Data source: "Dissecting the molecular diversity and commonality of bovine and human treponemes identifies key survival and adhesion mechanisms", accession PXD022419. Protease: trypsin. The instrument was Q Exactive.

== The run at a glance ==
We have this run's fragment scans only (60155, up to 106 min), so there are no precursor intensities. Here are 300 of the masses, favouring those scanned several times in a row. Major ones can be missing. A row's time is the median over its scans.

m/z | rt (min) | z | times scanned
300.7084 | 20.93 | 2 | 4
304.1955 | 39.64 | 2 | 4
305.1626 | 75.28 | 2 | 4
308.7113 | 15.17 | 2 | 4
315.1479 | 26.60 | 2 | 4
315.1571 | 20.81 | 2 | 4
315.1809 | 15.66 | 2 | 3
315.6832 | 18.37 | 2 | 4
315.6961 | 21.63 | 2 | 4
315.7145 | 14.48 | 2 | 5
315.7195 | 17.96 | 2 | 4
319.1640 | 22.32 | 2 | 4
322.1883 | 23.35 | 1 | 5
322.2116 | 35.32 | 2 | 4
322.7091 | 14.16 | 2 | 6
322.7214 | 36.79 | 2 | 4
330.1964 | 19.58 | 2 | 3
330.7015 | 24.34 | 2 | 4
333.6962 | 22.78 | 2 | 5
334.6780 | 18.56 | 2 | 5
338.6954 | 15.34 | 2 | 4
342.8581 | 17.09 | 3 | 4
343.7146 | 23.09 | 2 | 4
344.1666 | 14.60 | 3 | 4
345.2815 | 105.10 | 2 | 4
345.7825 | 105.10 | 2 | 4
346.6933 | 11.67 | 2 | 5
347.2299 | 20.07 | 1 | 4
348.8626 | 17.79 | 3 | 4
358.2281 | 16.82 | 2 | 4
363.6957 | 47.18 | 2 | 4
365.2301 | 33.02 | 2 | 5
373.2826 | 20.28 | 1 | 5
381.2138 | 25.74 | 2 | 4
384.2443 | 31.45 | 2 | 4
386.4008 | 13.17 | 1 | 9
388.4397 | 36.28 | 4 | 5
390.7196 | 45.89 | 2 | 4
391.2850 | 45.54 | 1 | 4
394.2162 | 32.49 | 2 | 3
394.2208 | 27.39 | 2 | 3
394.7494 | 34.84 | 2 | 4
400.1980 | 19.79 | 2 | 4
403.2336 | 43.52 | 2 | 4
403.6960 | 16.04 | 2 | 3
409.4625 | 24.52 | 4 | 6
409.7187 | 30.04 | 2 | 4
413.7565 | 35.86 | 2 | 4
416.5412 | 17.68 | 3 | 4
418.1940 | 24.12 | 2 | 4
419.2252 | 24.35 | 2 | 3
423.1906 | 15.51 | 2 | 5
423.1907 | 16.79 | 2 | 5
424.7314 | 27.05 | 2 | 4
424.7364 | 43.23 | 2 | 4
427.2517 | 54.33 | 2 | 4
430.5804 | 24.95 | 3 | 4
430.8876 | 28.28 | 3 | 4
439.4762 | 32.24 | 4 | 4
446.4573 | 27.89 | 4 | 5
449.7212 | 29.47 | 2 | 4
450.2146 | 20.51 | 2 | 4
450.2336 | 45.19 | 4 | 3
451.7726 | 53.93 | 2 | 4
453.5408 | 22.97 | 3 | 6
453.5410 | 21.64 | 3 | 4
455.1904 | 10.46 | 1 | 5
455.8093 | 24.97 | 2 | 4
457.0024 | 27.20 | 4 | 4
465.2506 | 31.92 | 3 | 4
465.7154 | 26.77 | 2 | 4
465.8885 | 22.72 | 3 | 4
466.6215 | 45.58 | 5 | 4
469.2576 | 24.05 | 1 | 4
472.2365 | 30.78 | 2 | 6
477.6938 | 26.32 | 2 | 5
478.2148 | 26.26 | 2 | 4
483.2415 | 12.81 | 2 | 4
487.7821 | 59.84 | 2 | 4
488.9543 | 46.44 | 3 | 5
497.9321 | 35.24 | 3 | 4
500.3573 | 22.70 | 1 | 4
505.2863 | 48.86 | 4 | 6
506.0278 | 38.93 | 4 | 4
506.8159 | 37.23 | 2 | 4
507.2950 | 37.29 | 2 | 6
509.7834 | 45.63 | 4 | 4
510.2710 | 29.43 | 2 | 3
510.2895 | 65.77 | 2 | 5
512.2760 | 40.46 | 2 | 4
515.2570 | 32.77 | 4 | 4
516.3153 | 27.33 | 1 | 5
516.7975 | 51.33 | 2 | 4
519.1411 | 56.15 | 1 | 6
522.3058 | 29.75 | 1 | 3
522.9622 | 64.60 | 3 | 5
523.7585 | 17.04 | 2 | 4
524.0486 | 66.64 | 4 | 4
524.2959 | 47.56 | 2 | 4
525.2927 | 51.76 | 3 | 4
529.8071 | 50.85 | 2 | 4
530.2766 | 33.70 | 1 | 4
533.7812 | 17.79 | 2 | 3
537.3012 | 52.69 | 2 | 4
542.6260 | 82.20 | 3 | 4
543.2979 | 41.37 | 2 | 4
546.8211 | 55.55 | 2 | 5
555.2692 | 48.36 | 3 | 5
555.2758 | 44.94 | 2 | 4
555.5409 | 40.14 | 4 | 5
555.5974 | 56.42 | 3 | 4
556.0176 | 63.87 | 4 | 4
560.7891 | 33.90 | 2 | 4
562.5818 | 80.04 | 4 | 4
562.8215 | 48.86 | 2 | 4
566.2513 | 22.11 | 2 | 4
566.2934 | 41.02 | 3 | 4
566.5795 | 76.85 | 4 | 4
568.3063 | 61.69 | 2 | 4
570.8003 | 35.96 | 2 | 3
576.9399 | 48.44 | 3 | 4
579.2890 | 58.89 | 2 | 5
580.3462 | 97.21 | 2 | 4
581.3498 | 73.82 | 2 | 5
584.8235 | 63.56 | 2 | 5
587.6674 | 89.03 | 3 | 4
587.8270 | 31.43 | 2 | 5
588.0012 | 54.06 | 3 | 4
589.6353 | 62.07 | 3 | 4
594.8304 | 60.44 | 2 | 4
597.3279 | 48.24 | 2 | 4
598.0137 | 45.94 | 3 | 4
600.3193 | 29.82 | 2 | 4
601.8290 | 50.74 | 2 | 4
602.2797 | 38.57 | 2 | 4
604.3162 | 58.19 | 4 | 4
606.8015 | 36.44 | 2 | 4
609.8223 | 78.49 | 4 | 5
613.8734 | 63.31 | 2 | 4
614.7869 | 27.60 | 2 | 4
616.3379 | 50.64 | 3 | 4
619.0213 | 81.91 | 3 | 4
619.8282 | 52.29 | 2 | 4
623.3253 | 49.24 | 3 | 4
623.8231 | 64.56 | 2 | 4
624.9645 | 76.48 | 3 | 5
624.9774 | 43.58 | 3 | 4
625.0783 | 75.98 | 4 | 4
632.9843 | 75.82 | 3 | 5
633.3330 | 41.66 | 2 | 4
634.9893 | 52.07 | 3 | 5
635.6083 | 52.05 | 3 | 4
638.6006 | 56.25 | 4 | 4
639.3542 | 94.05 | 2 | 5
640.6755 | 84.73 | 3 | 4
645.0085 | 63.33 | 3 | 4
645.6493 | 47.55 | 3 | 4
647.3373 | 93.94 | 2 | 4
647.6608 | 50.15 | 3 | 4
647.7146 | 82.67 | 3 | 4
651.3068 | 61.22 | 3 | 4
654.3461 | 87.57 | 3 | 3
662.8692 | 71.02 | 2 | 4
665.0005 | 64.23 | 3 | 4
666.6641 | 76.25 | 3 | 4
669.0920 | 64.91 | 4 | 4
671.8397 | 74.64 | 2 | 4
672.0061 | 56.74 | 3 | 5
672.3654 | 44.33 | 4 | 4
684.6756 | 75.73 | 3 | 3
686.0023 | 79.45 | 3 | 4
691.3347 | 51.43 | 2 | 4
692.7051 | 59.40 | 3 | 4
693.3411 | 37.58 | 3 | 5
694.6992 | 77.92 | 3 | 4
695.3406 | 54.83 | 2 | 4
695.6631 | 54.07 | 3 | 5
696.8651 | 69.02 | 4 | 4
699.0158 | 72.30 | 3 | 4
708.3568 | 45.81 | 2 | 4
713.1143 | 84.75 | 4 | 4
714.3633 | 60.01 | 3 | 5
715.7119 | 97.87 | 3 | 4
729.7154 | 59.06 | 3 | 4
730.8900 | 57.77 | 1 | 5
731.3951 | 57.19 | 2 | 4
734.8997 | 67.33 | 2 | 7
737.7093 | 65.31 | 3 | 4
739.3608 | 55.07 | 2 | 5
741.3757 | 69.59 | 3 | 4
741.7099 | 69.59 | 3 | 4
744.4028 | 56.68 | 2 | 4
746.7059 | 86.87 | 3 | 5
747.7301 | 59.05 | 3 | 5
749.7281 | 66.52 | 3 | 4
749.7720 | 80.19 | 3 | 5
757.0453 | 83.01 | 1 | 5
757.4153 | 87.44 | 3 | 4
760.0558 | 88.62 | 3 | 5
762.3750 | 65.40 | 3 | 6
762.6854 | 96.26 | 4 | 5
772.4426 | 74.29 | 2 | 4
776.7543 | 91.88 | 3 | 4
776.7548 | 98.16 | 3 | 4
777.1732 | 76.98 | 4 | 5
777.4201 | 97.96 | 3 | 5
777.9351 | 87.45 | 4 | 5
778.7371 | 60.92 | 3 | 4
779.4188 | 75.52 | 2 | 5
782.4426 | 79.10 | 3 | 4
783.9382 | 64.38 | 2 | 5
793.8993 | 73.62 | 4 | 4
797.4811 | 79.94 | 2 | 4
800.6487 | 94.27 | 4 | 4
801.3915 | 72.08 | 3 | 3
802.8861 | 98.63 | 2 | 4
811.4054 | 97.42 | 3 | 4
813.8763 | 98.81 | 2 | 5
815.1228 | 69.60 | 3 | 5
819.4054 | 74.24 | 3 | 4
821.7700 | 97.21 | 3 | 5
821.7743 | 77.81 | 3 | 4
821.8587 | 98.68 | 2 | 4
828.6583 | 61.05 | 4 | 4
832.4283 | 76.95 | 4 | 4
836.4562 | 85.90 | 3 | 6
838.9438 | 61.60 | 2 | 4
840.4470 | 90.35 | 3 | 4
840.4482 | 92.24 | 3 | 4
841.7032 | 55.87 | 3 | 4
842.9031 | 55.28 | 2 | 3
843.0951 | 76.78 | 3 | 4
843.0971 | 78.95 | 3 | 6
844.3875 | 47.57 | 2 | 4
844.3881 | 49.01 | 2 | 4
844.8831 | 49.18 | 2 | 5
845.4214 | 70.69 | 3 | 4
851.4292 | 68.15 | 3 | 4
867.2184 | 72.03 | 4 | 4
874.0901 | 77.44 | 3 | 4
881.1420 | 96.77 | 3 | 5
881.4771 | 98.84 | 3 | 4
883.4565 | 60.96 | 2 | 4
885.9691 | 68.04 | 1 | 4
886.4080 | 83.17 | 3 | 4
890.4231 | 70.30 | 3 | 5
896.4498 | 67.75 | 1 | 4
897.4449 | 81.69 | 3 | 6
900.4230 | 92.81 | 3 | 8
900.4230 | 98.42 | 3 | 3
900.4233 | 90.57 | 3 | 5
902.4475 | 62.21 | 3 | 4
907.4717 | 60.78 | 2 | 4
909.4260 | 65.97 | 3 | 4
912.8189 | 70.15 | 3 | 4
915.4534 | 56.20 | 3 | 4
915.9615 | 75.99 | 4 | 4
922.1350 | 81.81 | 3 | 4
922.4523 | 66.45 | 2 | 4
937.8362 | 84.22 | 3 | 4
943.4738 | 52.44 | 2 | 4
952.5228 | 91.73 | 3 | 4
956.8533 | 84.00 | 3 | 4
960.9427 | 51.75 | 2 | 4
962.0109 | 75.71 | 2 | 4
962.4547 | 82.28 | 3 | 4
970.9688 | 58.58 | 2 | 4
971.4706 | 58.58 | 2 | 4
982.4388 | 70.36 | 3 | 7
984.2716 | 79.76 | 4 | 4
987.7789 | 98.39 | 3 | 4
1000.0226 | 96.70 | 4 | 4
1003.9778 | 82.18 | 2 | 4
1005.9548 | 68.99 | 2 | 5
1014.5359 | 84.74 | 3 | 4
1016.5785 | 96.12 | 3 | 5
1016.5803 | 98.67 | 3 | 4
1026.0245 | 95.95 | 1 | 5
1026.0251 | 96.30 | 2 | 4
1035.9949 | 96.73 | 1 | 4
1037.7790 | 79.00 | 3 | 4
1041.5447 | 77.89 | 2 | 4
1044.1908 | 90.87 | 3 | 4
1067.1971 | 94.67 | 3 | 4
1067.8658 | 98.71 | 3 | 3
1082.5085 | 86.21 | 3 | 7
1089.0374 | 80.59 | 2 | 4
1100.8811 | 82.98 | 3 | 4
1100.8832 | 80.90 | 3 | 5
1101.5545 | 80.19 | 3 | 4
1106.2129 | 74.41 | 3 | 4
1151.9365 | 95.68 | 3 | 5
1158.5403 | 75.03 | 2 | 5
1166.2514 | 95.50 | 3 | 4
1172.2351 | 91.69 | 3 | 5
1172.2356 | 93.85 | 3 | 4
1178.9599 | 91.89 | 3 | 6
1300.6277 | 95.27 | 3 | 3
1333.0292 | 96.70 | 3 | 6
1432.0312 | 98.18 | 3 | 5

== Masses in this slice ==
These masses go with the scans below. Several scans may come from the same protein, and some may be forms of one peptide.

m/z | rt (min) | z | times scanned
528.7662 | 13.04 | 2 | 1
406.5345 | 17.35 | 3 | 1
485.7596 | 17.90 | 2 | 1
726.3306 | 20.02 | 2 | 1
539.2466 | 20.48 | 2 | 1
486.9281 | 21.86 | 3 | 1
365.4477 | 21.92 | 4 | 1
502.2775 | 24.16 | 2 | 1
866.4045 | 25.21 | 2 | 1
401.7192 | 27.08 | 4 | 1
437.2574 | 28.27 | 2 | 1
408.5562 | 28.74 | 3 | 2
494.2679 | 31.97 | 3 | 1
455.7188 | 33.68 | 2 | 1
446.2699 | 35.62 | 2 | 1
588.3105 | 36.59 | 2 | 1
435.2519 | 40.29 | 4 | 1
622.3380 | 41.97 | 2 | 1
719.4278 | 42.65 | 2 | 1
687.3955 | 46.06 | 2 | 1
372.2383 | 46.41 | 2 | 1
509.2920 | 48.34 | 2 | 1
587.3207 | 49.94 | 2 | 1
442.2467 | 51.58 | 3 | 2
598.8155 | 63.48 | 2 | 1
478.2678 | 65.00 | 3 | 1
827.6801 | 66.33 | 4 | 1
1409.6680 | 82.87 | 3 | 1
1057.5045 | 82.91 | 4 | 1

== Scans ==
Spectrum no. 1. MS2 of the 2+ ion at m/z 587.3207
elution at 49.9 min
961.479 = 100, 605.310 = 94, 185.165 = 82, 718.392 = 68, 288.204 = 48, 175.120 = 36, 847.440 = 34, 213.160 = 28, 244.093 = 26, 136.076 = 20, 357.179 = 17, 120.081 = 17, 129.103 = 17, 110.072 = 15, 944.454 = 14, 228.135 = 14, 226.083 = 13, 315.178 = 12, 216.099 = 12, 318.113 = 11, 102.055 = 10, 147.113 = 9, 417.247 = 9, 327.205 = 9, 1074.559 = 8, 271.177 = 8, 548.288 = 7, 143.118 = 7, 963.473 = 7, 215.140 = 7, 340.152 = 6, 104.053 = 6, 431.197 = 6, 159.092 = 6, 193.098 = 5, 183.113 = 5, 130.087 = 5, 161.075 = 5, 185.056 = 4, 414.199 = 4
Best match: VLNELGMEIR
Confidence: 99%
Marked peaks: 175.120: y1 +R, 288.204: y2 +I, 417.247: y3 +E, 548.288: y4 +M, 605.310: y5 +G, 718.392: y6 +L, 847.440: y7 +E, 961.479: y8 +N, 1074.559: y9 +L, 213.160: b2 +VL, 327.205: b3 +N, 271.177: y2-NH3, 944.454: y8-NH3, 185.165: a2, 216.099: int NE-CO, 226.083: int NE-H2O, 228.135: int LN, 244.093: int NE, 318.113: int GME, 357.179: int LNE, 414.199: int NELG, 431.197: int ELGM, 102.055: Imm-E, 104.053: Imm-M

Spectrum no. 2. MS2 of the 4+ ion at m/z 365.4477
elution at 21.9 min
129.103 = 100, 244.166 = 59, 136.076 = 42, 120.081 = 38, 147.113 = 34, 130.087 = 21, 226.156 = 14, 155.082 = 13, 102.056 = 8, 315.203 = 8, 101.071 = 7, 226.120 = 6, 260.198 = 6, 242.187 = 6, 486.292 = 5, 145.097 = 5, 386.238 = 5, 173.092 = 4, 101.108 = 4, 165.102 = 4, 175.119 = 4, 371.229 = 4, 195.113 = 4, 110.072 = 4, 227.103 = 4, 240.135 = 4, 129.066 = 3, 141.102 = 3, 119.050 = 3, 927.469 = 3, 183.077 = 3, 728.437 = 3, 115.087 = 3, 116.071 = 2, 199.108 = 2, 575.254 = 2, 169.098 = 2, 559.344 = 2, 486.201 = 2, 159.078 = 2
Best match: LKEMKDAEQAAPK
Confidence: 99%
Marked peaks: 147.113: y1 +K, 244.166: y2 +P, 315.203: y3 +A, 386.238: y4 +A, 242.187: b2 +LK, 371.229: b3 +E, 129.103: y1-H2O, 130.087: y1-NH3, 226.156: y2-H2O, 927.469: b8-H2O, 240.135: int AAP, 101.071: Imm-Q, 101.108: Imm-K, 102.056: Imm-E

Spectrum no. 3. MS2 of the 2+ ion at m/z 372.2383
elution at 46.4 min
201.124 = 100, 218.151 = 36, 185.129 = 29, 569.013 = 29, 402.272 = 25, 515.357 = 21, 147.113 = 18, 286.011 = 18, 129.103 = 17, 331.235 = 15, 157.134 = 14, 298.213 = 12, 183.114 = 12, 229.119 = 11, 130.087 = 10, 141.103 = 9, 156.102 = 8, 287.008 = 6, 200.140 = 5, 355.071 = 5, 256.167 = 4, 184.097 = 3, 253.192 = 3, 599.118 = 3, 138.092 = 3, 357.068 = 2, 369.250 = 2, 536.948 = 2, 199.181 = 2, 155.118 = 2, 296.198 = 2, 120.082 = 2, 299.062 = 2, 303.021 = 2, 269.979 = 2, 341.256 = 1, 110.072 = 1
Best match: DLIALAK
Confidence: 90%
Other candidates: DIIALAK (10%)
I/L variants: identical fragment masses.
Marked peaks (first sequence): 147.113: y1 +K, 218.151: y2 +A, 331.235: y3 +L, 402.272: y4 +A, 515.357: y5 +I, 229.119: b2 +DL, 129.103: y1-H2O, 130.087: y1-NH3, 200.140: y2-H2O, 201.124: a2, 157.134: int IA-CO, 185.129: int IA, 256.167: int ALA, 298.213: int LIA, 369.250: int IALA

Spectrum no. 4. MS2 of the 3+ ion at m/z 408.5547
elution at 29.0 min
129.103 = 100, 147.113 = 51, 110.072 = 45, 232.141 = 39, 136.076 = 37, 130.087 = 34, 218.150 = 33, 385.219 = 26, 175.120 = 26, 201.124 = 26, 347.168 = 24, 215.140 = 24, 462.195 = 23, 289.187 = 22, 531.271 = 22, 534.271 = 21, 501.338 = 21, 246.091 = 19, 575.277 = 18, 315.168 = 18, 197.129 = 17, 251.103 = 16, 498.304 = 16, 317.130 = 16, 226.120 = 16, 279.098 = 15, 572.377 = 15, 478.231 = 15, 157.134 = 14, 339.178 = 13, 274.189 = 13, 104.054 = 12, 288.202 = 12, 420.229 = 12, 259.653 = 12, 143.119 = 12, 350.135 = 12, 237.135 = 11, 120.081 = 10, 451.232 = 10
Best match: IKDYAVNMAAK
Confidence: 99%
Marked peaks: 147.113: y1 +K, 218.150: y2 +A, 289.187: y3 +A, 420.229: y4 +M, 534.271: y5 +N, 129.103: y1-H2O, 130.087: y1-NH3, 201.124: y2-NH3, 317.130: int NMA, 350.135: int DYA, 478.231: int KDYA, 104.054: Imm-M, 136.076: Imm-Y

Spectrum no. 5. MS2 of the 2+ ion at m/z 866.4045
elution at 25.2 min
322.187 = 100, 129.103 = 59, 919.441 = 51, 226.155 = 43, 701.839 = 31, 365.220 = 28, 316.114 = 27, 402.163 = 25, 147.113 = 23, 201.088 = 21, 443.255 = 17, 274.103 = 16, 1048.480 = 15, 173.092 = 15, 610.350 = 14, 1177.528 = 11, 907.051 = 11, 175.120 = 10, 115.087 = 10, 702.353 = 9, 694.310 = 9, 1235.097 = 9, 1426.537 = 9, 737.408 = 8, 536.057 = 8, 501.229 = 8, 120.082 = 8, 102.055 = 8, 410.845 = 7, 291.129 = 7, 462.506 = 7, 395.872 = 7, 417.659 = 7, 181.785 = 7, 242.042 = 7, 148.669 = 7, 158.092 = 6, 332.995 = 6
Best match: AEEPKEEPKC[Carbamidomethyl]PDFR
Confidence: 99%
Marked peaks: 175.120: y1 +R, 322.187: y2 +F, 694.310: y5 +C[Carbamidomethyl]PD, 919.441: y7 +PK, 1048.480: y8 +E, 1177.528: y9 +E, 701.839: y11++ +PK, 201.088: b2 +AE, 158.092: y1-NH3, 173.092: a2, 226.155: int PK, 102.055: Imm-E, 120.082: Imm-F

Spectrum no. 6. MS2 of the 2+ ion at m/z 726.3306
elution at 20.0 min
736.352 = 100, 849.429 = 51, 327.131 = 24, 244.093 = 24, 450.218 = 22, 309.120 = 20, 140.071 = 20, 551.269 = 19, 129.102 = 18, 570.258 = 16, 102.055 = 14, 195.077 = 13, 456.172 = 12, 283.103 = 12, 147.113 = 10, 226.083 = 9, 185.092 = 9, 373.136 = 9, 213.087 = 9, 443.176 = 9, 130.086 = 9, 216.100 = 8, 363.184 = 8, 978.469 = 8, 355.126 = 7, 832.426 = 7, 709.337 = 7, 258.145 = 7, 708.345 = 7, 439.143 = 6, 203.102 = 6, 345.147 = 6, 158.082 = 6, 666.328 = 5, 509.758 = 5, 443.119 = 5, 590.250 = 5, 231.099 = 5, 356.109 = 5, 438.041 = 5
Best match: ETNEEIGQTSSEK
Confidence: 99%
Marked peaks: 147.113: y1 +K, 363.184: y3 +SE, 450.218: y4 +S, 551.269: y5 +T, 736.352: y7 +GQ, 849.429: y8 +I, 978.469: y9 +E, 231.099: b2 +ET, 345.147: b3 +N, 129.102: y1-H2O, 130.086: y1-NH3, 258.145: y2-H2O, 213.087: b2-H2O, 327.131: b3-H2O, 456.172: b4-H2O, 102.055: a1, 203.102: a2, 216.100: int TN, 226.083: int NE-H2O, 244.093: int NE, 355.126: int NEE-H2O, 373.136: int NEE

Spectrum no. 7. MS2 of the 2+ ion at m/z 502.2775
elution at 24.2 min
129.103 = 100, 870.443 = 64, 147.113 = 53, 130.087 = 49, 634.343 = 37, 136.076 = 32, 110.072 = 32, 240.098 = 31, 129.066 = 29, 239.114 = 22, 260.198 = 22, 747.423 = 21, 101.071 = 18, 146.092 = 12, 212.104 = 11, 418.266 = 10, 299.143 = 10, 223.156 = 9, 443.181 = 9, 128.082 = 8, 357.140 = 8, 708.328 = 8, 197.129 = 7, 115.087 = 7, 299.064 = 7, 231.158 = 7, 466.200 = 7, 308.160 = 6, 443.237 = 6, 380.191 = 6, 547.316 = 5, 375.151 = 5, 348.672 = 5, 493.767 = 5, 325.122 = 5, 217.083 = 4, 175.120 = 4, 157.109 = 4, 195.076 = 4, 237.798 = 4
Best match: QQLSEGTIK
Confidence: 99%
Marked peaks: 147.113: y1 +K, 260.198: y2 +I, 418.266: y4 +GT, 634.343: y6 +SE, 747.423: y7 +L, 129.103: y1-H2O, 130.087: y1-NH3, 239.114: b2-H2O, 240.098: b2-NH3, 101.071: a1, 493.767: p-NH3++, 375.151: int SEGT

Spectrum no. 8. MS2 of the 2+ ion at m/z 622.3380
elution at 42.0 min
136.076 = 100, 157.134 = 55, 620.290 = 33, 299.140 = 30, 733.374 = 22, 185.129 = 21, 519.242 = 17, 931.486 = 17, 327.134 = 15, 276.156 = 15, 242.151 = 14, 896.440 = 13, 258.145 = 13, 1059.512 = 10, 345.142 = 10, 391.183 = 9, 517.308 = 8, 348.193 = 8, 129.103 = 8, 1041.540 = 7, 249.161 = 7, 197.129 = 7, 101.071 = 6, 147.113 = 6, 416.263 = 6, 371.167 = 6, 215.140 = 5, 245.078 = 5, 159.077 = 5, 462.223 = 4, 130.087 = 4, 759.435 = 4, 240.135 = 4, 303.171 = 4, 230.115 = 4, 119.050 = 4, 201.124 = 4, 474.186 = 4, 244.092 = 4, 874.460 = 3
Best match: LAQGDELTGALR
Confidence: 99%
Marked peaks: 416.263: y4, 517.308: y5 +T, 759.435: y7 +EL, 874.460: y8 +D, 931.486: y9 +G, 185.129: b2 +LA, 1041.540: y10-H2O, 157.134: a2, 230.115: int TGA, 242.151: int GAL, 101.071: Imm-Q

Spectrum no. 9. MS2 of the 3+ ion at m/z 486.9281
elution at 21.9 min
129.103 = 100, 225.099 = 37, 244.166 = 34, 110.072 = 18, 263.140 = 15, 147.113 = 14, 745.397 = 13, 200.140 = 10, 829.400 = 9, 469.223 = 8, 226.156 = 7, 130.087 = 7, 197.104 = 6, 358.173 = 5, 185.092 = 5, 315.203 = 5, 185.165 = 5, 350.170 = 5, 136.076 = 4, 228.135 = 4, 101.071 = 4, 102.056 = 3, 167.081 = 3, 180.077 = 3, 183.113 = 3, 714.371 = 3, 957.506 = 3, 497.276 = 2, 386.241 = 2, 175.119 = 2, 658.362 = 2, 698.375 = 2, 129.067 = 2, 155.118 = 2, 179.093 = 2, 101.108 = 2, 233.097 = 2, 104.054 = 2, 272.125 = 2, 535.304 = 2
The same neutral mass as scan 2, in a different charge state and at about the same time. Recurring here: scan 2's y1, y2, y3 and y4.
Best match: LKEMKDAEQAAPK
Confidence: 99%
Marked peaks: 147.113: y1 +K, 244.166: y2 +P, 315.203: y3 +A, 386.241: y4 +A, 714.371: y7 +AEQ, 829.400: y8 +D, 957.506: y9 +K, 745.397: b6, 129.103: y1-H2O, 130.087: y1-NH3, 226.156: y2-H2O, 497.276: y5-NH3, 101.071: Imm-Q, 101.108: Imm-K, 102.056: Imm-E, 104.054: Imm-M

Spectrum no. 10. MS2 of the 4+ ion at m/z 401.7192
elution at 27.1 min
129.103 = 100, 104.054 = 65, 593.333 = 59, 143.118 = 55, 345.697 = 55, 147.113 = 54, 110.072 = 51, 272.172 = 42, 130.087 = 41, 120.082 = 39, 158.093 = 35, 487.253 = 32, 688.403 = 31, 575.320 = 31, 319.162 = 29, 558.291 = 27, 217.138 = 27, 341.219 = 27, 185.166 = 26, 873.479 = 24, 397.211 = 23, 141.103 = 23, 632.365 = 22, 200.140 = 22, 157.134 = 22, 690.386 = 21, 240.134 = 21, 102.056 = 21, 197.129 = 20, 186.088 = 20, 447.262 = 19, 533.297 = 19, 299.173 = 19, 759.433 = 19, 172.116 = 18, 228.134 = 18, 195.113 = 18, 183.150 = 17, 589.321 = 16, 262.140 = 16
Best match: KTQEMINALQKGDK
Confidence: 99%
Marked peaks: 147.113: y1 +K, 262.140: y2 +D, 319.162: y3 +G, 447.262: y4 +K, 575.320: y5 +Q, 688.403: y6 +L, 759.433: y7 +A, 873.479: y8 +N, 487.253: b4, 129.103: y1-H2O, 130.087: y1-NH3, 558.291: y5-NH3, 397.211: p-H2O++++, 299.173: int INA, 102.056: Imm-E, 104.054: Imm-M

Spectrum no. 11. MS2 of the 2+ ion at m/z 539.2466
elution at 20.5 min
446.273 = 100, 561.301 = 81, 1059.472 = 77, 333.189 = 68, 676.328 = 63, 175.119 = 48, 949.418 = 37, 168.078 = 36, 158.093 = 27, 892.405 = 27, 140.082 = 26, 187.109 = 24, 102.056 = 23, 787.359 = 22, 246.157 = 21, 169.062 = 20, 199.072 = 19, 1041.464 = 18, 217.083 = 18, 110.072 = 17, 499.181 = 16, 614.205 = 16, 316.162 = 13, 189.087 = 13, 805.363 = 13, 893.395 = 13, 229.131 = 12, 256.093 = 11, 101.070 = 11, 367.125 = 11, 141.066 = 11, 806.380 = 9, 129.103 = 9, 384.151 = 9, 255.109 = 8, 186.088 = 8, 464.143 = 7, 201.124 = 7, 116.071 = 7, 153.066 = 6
Best match: QGSEDDLSAR
Confidence: 99%
Marked peaks: 175.119: y1 +R, 246.157: y2 +A, 333.189: y3 +S, 446.273: y4 +L, 561.301: y5 +D, 676.328: y6 +D, 892.405: y8 +SE, 949.418: y9 +G, 186.088: b2 +QG, 229.131: y2-NH3, 316.162: y3-NH3, 787.359: y7-H2O, 168.078: b2-H2O, 169.062: b2-NH3, 255.109: b3-H2O, 256.093: b3-NH3, 384.151: b4-H2O, 499.181: b5-H2O, 614.205: b6-H2O, 101.070: a1, 158.093: a2, 189.087: int SE-CO, 199.072: int SE-H2O, 201.124: int LS, 217.083: int SE, 102.056: Imm-E

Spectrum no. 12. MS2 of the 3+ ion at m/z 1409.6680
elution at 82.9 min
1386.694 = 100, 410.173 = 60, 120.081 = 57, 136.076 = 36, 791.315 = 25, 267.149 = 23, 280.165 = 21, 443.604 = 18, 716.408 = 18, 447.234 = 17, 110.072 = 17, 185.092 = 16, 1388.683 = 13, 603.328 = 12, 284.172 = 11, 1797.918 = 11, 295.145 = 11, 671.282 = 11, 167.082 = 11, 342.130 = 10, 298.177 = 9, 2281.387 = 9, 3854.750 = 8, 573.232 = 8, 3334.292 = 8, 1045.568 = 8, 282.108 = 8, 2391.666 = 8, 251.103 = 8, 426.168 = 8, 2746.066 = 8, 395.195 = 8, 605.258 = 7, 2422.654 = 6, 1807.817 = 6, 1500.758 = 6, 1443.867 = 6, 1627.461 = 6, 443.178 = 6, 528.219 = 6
Best match: FFDYYTANPGSTFDADYNLLDPSIIPEN[Deamidated]TEVLGVYHK
Confidence: 90%
Marked peaks: 284.172: y2 +HK, 447.234: y3 +Y, 603.328: y5 +GV, 716.408: y6 +L, 1045.568: y9 +TEV, 1386.694: y12 +PEN[Deamidated], 295.145: b2 +FF, 410.173: b3 +D, 573.232: b4 +Y, 267.149: a2, 167.082: int PS-H2O, 185.092: int PS, 280.165: int PSI-H2O, 298.177: int PSI, 342.130: int PEN[Deamidated], 426.168: int FDY, 443.178: int PEN[Deamidated]T, 605.258: int PGSTFD, 110.072: Imm-H, 120.081: Imm-F, 136.076: Imm-Y

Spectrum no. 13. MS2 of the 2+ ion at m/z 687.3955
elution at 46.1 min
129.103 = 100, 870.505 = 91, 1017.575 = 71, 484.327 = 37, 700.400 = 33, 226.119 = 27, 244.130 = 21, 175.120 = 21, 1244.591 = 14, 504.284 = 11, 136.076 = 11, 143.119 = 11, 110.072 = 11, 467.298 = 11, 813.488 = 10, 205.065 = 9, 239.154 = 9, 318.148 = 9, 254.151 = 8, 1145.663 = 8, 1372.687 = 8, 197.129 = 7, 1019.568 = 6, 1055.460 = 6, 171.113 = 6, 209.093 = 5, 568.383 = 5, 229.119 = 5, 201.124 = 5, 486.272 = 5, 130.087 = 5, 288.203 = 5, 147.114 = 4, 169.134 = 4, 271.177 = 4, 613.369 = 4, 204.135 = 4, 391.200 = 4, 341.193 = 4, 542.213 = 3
Best match: IDKFGLSEPVIR
Confidence: 98%
Marked peaks: 175.120: y1 +R, 288.203: y2 +I, 484.327: y4 +PV, 613.369: y5 +E, 700.400: y6 +S, 813.488: y7 +L, 870.505: y8 +G, 1017.575: y9 +F, 1145.663: y10 +K, 229.119: b2 +ID, 504.284: b4 +KF, 271.177: y2-NH3, 467.298: y4-NH3, 486.272: b4-H2O, 201.124: a2, 143.119: int GL-CO, 169.134: int PV-CO, 171.113: int GL, 197.129: int PV, 244.130: int DK, 391.200: int DKF

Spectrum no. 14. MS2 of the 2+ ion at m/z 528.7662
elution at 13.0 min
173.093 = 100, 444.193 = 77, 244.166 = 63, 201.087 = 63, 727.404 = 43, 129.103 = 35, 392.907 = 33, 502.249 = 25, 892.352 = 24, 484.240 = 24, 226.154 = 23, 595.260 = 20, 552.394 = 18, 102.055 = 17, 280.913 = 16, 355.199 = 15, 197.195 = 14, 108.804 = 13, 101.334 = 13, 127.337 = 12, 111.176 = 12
Compared with scan 5, this peptide measures about 675.28 Da lighter. Recurring here: that scan's b2. Moved by the same mass: that scan's y7 to 244.166 (y2 here), y9 to 502.249 (y4 here).
Best match: AEEPKEEPK
Confidence: 99%
Marked peaks: 244.166: y2 +PK, 502.249: y4 +EE, 727.404: y6 +PK, 201.087: b2 +AE, 129.103: y1-H2O, 226.154: y2-H2O, 355.199: y3-H2O, 484.240: y4-H2O, 173.093: a2, 102.055: Imm-E

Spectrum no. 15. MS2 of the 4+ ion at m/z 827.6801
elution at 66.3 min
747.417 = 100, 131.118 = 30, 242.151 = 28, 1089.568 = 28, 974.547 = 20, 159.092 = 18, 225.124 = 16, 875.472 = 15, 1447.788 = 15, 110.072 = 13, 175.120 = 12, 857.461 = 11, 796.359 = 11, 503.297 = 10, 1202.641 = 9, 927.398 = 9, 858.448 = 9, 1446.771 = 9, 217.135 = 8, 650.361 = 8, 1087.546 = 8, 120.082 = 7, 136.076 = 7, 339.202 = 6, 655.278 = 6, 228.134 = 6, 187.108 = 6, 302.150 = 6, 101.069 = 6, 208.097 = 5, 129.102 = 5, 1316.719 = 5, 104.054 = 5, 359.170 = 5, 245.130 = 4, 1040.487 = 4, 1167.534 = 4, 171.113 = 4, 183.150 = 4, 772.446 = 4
Best match: TAWLNVPLQLENQQVIGANMGEEGINQGKR
Confidence: 60%
Marked peaks: 175.120: y1 +R, 772.446: y7, 1087.546: y10 +GEE, 359.170: b3 +TAW, 104.054: Imm-M, 159.092: Imm-W
Likely co-fragmented peptide: LQTGGTDNHLMLIDVQPFGLTGR (3+), giving 242.151: b2, 503.297: y5, 650.361: y6, 747.417: y7, 875.472: y8, 974.547: y9, 1089.568: y10, 1446.771: y13

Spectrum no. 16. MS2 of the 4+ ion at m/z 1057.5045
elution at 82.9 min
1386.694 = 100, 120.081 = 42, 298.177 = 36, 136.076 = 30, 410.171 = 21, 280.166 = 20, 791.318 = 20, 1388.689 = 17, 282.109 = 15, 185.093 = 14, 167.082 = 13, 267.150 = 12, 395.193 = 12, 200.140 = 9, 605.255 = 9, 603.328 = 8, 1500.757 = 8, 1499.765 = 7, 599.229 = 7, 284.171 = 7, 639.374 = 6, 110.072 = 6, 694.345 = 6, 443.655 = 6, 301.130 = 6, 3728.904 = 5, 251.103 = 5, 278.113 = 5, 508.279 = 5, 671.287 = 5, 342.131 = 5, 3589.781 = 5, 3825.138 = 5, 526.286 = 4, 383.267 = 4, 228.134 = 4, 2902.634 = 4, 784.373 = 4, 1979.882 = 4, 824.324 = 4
The same neutral mass as scan 12, in a different charge state and at about the same time. Recurring here: that scan's b3, y2, y5 and y12.
Best match: FFDYYTANPGSTFDADYNLLDPSIIPEN[Deamidated]TEVLGVYHK
Confidence: 50%
Marked peaks: 284.171: y2 +HK, 603.328: y5 +GVY, 1386.694: y12, 1499.765: y13 +I, 410.171: b3 +FFD, 267.150: a2, 167.082: int PS-H2O, 185.093: int PS, 200.140: int NL-CO, 228.134: int NL, 278.113: int YN, 280.166: int PSI-H2O, 298.177: int PSI, 301.130: int YH, 342.131: int PEN[Deamidated], 605.255: int PGSTFD, 671.287: int PEN[Deamidated]TEV, 110.072: Imm-H, 120.081: Imm-F, 136.076: Imm-Y, 1500.757: y13 iso1

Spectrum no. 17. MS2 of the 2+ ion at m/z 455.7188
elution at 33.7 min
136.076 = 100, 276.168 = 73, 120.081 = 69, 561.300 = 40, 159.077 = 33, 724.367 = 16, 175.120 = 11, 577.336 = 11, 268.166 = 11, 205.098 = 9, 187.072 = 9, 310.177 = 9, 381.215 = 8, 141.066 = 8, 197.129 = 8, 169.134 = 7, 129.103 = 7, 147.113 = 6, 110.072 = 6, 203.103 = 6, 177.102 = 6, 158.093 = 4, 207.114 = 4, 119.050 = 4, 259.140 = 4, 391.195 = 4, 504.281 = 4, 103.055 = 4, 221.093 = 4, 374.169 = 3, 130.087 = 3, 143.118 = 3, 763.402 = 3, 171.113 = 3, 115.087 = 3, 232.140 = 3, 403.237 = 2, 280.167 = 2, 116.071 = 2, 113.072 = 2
Best match: DAYGLDTR
Confidence: 99%
Marked peaks: 175.120: y1 +R, 276.168: y2 +T, 391.195: y3 +D, 504.281: y4 +L, 561.300: y5 +G, 724.367: y6 +Y, 187.072: b2 +DA, 158.093: y1-NH3, 259.140: y2-NH3, 374.169: y3-NH3, 159.077: a2, 143.118: int GL-CO, 171.113: int GL, 221.093: int YG, 136.076: Imm-Y

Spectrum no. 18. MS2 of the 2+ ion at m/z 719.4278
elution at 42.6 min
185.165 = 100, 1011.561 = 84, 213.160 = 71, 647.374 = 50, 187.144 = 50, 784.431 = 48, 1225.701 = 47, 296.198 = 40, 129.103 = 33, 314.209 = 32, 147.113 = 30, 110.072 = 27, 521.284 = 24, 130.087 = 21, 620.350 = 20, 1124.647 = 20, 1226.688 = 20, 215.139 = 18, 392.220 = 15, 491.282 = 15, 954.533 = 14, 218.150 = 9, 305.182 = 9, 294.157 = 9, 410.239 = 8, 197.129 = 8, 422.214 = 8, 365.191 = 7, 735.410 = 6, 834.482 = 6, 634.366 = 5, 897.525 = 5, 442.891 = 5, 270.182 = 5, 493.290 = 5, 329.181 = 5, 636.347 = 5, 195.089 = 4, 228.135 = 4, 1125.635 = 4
Best match: VITIGGIHGVVSSAK
Confidence: 99%
Marked peaks: 147.113: y1 +K, 218.150: y2 +A, 305.182: y3 +S, 392.220: y4 +S, 491.282: y5 +V, 647.374: y7 +GV, 784.431: y8 +H, 897.525: y9 +I, 954.533: y10 +G, 1011.561: y11 +G, 1124.647: y12 +I, 1225.701: y13 +T, 213.160: b2 +VI, 314.209: b3 +T, 129.103: y1-H2O, 130.087: y1-NH3, 296.198: b3-H2O, 185.165: a2, 187.144: int IT-CO, 195.089: int HG, 197.129: int IT-H2O, 215.139: int IT, 228.135: int IGG, 294.157: int HGV, 329.181: int TIGG, 365.191: int GGIH, 110.072: Imm-H

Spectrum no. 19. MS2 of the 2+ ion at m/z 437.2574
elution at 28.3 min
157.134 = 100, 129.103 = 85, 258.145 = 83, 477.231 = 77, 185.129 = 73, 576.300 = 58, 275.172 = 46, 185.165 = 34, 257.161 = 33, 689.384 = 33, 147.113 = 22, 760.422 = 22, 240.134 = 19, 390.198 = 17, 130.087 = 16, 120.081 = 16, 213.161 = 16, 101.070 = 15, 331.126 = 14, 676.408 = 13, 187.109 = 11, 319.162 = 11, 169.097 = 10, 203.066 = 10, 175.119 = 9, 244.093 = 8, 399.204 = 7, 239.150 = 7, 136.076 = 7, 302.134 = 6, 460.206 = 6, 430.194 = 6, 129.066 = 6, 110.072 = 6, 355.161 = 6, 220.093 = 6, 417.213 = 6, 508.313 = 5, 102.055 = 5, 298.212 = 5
Best match: LAIVSDQK
Confidence: 99%
Marked peaks: 147.113: y1 +K, 275.172: y2 +Q, 390.198: y3 +D, 477.231: y4 +S, 576.300: y5 +V, 689.384: y6 +I, 760.422: y7 +A, 185.129: b2 +LA, 298.212: b3 +I, 129.103: y1-H2O, 130.087: y1-NH3, 257.161: y2-H2O, 258.145: y2-NH3, 460.206: y4-NH3, 157.134: a2, 169.097: int VS-H2O, 185.165: int IV-CO, 187.109: int VS, 203.066: int SD, 213.161: int IV, 244.093: int DQ, 302.134: int VSD, 331.126: int SDQ, 430.194: int VSDQ, 101.070: Imm-Q

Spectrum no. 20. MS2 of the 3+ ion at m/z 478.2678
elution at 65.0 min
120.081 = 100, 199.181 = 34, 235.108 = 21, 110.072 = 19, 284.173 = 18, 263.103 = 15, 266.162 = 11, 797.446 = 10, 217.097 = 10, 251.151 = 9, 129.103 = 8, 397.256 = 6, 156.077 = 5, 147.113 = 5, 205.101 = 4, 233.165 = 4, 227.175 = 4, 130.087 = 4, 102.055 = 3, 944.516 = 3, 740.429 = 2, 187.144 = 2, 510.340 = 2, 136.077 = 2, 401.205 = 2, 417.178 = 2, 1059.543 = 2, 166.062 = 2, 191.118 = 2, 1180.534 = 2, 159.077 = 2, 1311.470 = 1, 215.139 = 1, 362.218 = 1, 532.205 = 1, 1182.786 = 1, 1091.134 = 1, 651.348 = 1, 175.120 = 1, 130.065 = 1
Best match: LIFDFGTEILHK
Confidence: 99%
Marked peaks: 147.113: y1 +K, 284.173: y2 +H, 397.256: y3 +L, 510.340: y4 +I, 740.429: y6 +TE, 797.446: y7 +G, 944.516: y8 +F, 1059.543: y9 +D, 227.175: b2 +LI, 129.103: y1-H2O, 130.087: y1-NH3, 266.162: y2-H2O, 651.348: y11-H2O++, 199.181: a2, 159.077: int GT, 235.108: int FD-CO, 251.151: int LH, 263.103: int FD, 401.205: int GTEI, 102.055: Imm-E, 110.072: Imm-H, 120.081: Imm-F

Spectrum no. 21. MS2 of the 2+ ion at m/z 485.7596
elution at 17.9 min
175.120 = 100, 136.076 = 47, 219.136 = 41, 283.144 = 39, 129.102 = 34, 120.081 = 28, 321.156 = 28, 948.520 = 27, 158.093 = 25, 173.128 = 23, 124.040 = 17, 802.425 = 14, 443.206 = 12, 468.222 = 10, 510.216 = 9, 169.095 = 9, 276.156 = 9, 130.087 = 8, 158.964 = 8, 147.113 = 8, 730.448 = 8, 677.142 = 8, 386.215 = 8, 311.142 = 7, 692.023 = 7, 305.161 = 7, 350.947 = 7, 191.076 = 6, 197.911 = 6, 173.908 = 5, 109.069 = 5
Best match: unknown

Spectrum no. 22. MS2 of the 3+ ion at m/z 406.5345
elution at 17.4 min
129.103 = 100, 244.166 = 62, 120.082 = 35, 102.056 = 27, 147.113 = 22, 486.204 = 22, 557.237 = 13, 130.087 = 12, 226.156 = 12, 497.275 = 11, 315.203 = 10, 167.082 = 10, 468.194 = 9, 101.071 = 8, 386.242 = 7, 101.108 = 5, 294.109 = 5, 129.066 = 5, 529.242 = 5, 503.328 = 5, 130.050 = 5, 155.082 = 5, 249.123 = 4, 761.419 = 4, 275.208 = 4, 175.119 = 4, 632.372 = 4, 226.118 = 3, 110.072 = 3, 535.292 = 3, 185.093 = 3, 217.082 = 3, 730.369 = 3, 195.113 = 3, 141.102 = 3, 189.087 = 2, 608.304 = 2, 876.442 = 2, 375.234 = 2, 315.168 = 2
Against scan 2, the neutral mass is about 241.18 Da lighter. Shared peaks include that scan's y1, y2, y3 and y4.
Best match: EMKDAEQAAPK
Confidence: 90%
Marked peaks: 147.113: y1 +K, 244.166: y2 +P, 315.203: y3 +A, 386.242: y4 +A, 129.103: y1-H2O, 130.087: y1-NH3, 226.156: y2-H2O, 497.275: y5-NH3, 486.204: b4-H2O, 557.237: b5-H2O, 102.056: a1, 315.168: int KDA, 101.071: Imm-Q, 101.108: Imm-K
Likely co-fragmented peptide: LKTDEESLRK (3+), giving 503.328: y4, 632.372: y5, 761.419: y6, 876.442: y7

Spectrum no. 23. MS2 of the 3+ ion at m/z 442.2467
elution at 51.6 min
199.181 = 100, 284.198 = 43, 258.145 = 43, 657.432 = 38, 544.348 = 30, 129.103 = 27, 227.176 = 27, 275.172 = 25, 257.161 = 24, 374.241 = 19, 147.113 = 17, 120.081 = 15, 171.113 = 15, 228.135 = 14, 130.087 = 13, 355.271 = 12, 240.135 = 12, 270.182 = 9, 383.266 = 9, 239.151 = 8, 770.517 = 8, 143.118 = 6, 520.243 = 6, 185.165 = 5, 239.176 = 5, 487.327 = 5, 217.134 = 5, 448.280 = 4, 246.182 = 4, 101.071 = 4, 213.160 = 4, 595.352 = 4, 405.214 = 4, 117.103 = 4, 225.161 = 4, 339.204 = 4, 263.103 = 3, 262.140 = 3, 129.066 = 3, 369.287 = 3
Best match: KEFDLPFTTVK
Confidence: 99%
Marked peaks: 147.113: y1 +K, 246.182: y2 +V, 448.280: y4 +TT, 595.352: y5 +F, 258.145: b2 +KE, 405.214: b3 +F, 520.243: b4 +D, 129.103: y1-H2O, 130.087: y1-NH3, 240.135: b2-H2O, 120.081: Imm-F

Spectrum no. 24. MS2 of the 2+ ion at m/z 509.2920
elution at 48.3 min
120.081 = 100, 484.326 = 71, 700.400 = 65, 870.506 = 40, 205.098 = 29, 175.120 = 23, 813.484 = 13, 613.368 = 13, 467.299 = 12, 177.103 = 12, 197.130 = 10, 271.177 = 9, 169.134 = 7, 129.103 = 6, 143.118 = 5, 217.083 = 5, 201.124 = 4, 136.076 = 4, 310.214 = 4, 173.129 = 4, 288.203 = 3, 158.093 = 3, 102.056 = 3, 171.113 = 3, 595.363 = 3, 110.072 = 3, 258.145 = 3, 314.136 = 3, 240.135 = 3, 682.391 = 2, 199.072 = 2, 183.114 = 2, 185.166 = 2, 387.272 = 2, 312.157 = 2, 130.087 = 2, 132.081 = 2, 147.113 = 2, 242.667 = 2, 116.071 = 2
Against scan 13, the neutral mass is about 356.21 Da lighter. Shared peaks include that scan's y1, y2, y4, y5, y6, y7 and y8.
Best match: FGLSEPVIR
Confidence: 99%
Marked peaks: 175.120: y1 +R, 288.203: y2 +I, 387.272: y3 +V, 484.326: y4 +P, 242.667: y4++, 613.368: y5 +E, 700.400: y6 +S, 813.484: y7 +L, 870.506: y8 +G, 205.098: b2 +FG, 158.093: y1-NH3, 271.177: y2-NH3, 467.299: y4-NH3, 595.363: y5-H2O, 682.391: y6-H2O, 177.103: a2, 143.118: int GL-CO, 169.134: int PV-CO, 171.113: int GL, 173.129: int LS-CO, 183.114: int LS-H2O, 197.130: int PV, 199.072: int SE-H2O, 201.124: int LS, 217.083: int SE, 240.135: int GLS-H2O, 258.145: int GLS, 310.214: int PVI, 314.136: int SEP, 102.056: Imm-E, 120.081: Imm-F

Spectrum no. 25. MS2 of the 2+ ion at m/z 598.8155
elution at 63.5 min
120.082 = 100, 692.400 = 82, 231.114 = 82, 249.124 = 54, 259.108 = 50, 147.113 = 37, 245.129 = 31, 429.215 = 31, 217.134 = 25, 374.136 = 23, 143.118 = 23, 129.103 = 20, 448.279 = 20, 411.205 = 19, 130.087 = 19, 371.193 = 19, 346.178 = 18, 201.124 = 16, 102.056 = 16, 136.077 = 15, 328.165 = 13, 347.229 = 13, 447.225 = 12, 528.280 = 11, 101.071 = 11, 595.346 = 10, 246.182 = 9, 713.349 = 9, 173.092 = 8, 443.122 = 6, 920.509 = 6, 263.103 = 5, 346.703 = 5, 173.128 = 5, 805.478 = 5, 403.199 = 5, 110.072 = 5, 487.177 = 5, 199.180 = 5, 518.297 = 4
Against scan 23, the neutral mass is about 128.10 Da lighter. The peaks in common include scan 23's y1, y2, y4 and y5.
Best match: EFDLPFTTVK
Confidence: 99%
Marked peaks: 147.113: y1 +K, 246.182: y2 +V, 347.229: y3 +T, 448.279: y4 +T, 595.346: y5 +F, 692.400: y6 +P, 346.703: y6++, 805.478: y7 +L, 920.509: y8 +D, 129.103: y1-H2O, 130.087: y1-NH3, 259.108: b2-H2O, 374.136: b3-H2O, 102.056: a1, 249.124: a2, 173.128: int TV-CO, 201.124: int TV, 217.134: int PF-CO, 245.129: int PF, 263.103: int FD, 328.165: int PFT-H2O, 346.178: int PFT, 447.225: int PFTT, 120.082: Imm-F

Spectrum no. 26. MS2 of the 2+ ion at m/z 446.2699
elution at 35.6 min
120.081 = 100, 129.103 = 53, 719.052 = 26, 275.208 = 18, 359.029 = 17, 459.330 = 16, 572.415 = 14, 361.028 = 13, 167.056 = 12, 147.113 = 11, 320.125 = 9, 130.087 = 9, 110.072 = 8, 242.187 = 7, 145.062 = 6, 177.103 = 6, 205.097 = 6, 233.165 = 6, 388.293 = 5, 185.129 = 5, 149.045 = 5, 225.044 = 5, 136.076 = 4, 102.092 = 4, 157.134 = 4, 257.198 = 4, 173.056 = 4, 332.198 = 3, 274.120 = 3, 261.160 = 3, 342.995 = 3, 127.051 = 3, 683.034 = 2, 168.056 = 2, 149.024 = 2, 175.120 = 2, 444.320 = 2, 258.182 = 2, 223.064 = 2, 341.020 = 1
Best match: DGFLAIKK
Confidence: 99%
Marked peaks: 147.113: y1 +K, 275.208: y2 +K, 388.293: y3 +I, 459.330: y4 +A, 572.415: y5 +L, 173.056: b2 +DG, 320.125: b3 +F, 129.103: y1-H2O, 130.087: y1-NH3, 257.198: y2-H2O, 258.182: y2-NH3, 145.062: a2, 157.134: int LA-CO, 177.103: int GF-CO, 185.129: int LA, 205.097: int GF, 233.165: int FL-CO, 242.187: int IK, 261.160: int FL, 332.198: int FLA, 120.081: Imm-F

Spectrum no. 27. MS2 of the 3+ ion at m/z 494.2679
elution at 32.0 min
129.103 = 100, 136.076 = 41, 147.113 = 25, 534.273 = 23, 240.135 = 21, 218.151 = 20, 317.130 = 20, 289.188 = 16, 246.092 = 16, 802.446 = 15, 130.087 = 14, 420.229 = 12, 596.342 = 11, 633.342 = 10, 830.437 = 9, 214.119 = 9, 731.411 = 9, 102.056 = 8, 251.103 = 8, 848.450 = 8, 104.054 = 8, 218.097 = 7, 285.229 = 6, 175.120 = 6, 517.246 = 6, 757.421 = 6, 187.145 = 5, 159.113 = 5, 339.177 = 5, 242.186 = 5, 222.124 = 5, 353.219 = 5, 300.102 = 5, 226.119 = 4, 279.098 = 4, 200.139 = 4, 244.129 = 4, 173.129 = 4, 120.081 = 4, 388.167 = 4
Against scan 4, this peptide measures about 257.14 Da heavier. Shared peaks include that scan's y1, y2, y3, y4 and y5.
Best match: EKIKDYAVNMAAK
Confidence: 99%
Marked peaks: 147.113: y1 +K, 218.151: y2 +A, 289.188: y3 +A, 420.229: y4 +M, 534.273: y5 +N, 633.342: y6 +V, 848.450: b7, 129.103: y1-H2O, 130.087: y1-NH3, 200.139: y2-H2O, 517.246: y5-NH3, 240.135: b2-H2O, 353.219: b3-H2O, 596.342: b5-H2O, 830.437: b7-H2O, 102.056: a1, 214.119: int VN, 218.097: int NM-CO, 242.186: int KI, 244.129: int KD, 246.092: int NM, 251.103: int DY-CO, 279.098: int DY, 317.130: int NMA, 388.167: int NMAA, 104.054: Imm-M, 136.076: Imm-Y

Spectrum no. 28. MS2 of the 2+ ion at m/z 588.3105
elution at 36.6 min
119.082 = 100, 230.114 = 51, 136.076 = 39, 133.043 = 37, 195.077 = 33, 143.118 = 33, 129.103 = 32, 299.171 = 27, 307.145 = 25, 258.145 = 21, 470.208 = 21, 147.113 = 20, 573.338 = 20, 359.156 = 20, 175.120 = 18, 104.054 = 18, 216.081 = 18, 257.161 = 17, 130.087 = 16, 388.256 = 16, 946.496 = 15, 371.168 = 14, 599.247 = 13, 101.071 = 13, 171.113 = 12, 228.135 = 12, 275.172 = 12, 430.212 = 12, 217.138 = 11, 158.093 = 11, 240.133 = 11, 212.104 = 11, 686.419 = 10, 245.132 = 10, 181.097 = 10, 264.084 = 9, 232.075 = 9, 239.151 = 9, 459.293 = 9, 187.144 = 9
Best match: TQEMINALQK
Confidence: 99%
Marked peaks: 147.113: y1 +K, 275.172: y2 +Q, 388.256: y3 +L, 459.293: y4 +A, 573.338: y5 +N, 686.419: y6 +I, 946.496: y8 +EM, 230.114: b2 +TQ, 359.156: b3 +E, 129.103: y1-H2O, 130.087: y1-NH3, 257.161: y2-H2O, 258.145: y2-NH3, 212.104: b2-H2O, 299.171: int INA, 430.212: int MINA, 101.071: Imm-Q, 104.054: Imm-M

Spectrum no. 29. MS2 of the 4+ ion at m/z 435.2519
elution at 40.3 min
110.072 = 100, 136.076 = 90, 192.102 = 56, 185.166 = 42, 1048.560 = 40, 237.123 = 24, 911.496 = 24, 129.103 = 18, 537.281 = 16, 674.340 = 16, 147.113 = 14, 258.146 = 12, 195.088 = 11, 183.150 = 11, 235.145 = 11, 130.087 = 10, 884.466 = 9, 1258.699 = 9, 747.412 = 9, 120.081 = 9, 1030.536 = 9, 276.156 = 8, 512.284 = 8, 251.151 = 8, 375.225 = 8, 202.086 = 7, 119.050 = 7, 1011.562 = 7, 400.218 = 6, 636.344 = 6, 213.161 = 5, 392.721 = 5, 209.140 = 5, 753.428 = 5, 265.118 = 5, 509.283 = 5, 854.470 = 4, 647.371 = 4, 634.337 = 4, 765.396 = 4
Compared with scan 18, the neutral mass is about 300.14 Da heavier. Shared peaks include scan 18's y1, y7 and y11.
Best match: GDKVITIGGIHGVVSSAK
Confidence: 90%
Marked peaks: 147.113: y1 +K, 647.371: y7, 392.721: y8++ +H, 1011.562: y11 +GGI, 400.218: b4, 129.103: y1-H2O, 130.087: y1-NH3, 192.102: b4-NH3++, 110.072: Imm-H
Likely co-fragmented peptide: IVYTPLHGTGALHVEK (4+), giving 213.161: b2, 276.156: y2, 375.225: y3, 512.284: y4, 753.428: y7, 854.470: y8, 911.496: y9, 1048.560: y10, 1258.699: y12

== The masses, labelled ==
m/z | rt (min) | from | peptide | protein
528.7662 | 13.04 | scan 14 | AEEPKEEPK | yajC
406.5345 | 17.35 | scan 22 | EMKDAEQAAPK | yajC
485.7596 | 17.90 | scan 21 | unknown | -
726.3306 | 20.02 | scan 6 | ETNEEIGQTSSEK | gyrA
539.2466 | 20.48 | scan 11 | QGSEDDLSAR | secD
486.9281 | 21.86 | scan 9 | LKEMKDAEQAAPK | yajC
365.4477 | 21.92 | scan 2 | LKEMKDAEQAAPK | yajC
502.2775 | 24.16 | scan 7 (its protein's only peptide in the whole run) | QQLSEGTIK | yfiK (rests on one peptide)
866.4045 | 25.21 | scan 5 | AEEPKEEPKC[Carbamidomethyl]PDFR | yajC
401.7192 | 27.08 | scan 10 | KTQEMINALQKGDK | yajC
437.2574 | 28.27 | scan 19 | LAIVSDQK | secD
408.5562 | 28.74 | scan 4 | IKDYAVNMAAK | secD
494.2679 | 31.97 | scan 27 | EKIKDYAVNMAAK | secD
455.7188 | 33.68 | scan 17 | DAYGLDTR | secD
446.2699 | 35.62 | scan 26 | DGFLAIKK | secD
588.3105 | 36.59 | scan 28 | TQEMINALQK | yajC
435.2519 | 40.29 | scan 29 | GDKVITIGGIHGVVSSAK | yajC
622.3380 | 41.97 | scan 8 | LAQGDELTGALR | gyrA
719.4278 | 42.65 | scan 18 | VITIGGIHGVVSSAK | yajC
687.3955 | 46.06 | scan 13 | IDKFGLSEPVIR | secD
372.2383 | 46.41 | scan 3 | DLIALAK | secD
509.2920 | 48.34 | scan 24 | FGLSEPVIR | secD
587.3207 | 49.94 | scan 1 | VLNELGMEIR | Divergent PAP2 family protein (A0AAE6IW69)
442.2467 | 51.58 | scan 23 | KEFDLPFTTVK | Divergent PAP2 family protein (A0AAE6IW69)
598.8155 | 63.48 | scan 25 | EFDLPFTTVK | Divergent PAP2 family protein (A0AAE6IW69)
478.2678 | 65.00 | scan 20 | LIFDFGTEILHK | secD
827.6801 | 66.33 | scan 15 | TAWLNVPLQLENQQVIGANMGEEGINQGKR (uncertain) | secD, if the peptide is right
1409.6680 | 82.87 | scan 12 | FFDYYTANPGSTFDADYNLLDPSIIPEN[Deamidated]TEVLGVYHK | secD
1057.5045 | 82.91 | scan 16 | FFDYYTANPGSTFDADYNLLDPSIIPEN[Deamidated]TEVLGVYHK (uncertain) | secD, if the peptide is right

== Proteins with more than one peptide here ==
- Scans 1, 23 and 25: 3 peptides of Divergent PAP2 family protein (FUT82_15460, A0AAE6IW69, Treponema phagedenis). These scans cover residues 113-133 of its 164 residues.
- Scans 2, 5, 9, 10, 14, 18, 22, 28 and 29: 8 peptides of Sec translocon accessory complex subunit YajC (yajC, A0A0B7GY68, Treponema phagedenis). These scans cover residues 42-70, 101-113 and 126-139 of its 139 residues.
- Scans 3, 4, 11, 12, 13, 17, 19, 20, 24, 26 and 27: 11 peptides of Protein translocase subunit SecD (secD, A0A0B7H0V4, Treponema phagedenis). These scans cover residues 44-56, 60-76, 192-203, 246-298, 346-353 and 560-571 of its 582 residues. Scans 15 and 16 may belong here too.
- Scans 6 and 8: 2 peptides of DNA gyrase subunit A (gyrA, A0A0B7GWI4, Treponema phagedenis). These scans cover residues 697-708 and 813-825 of its 838 residues.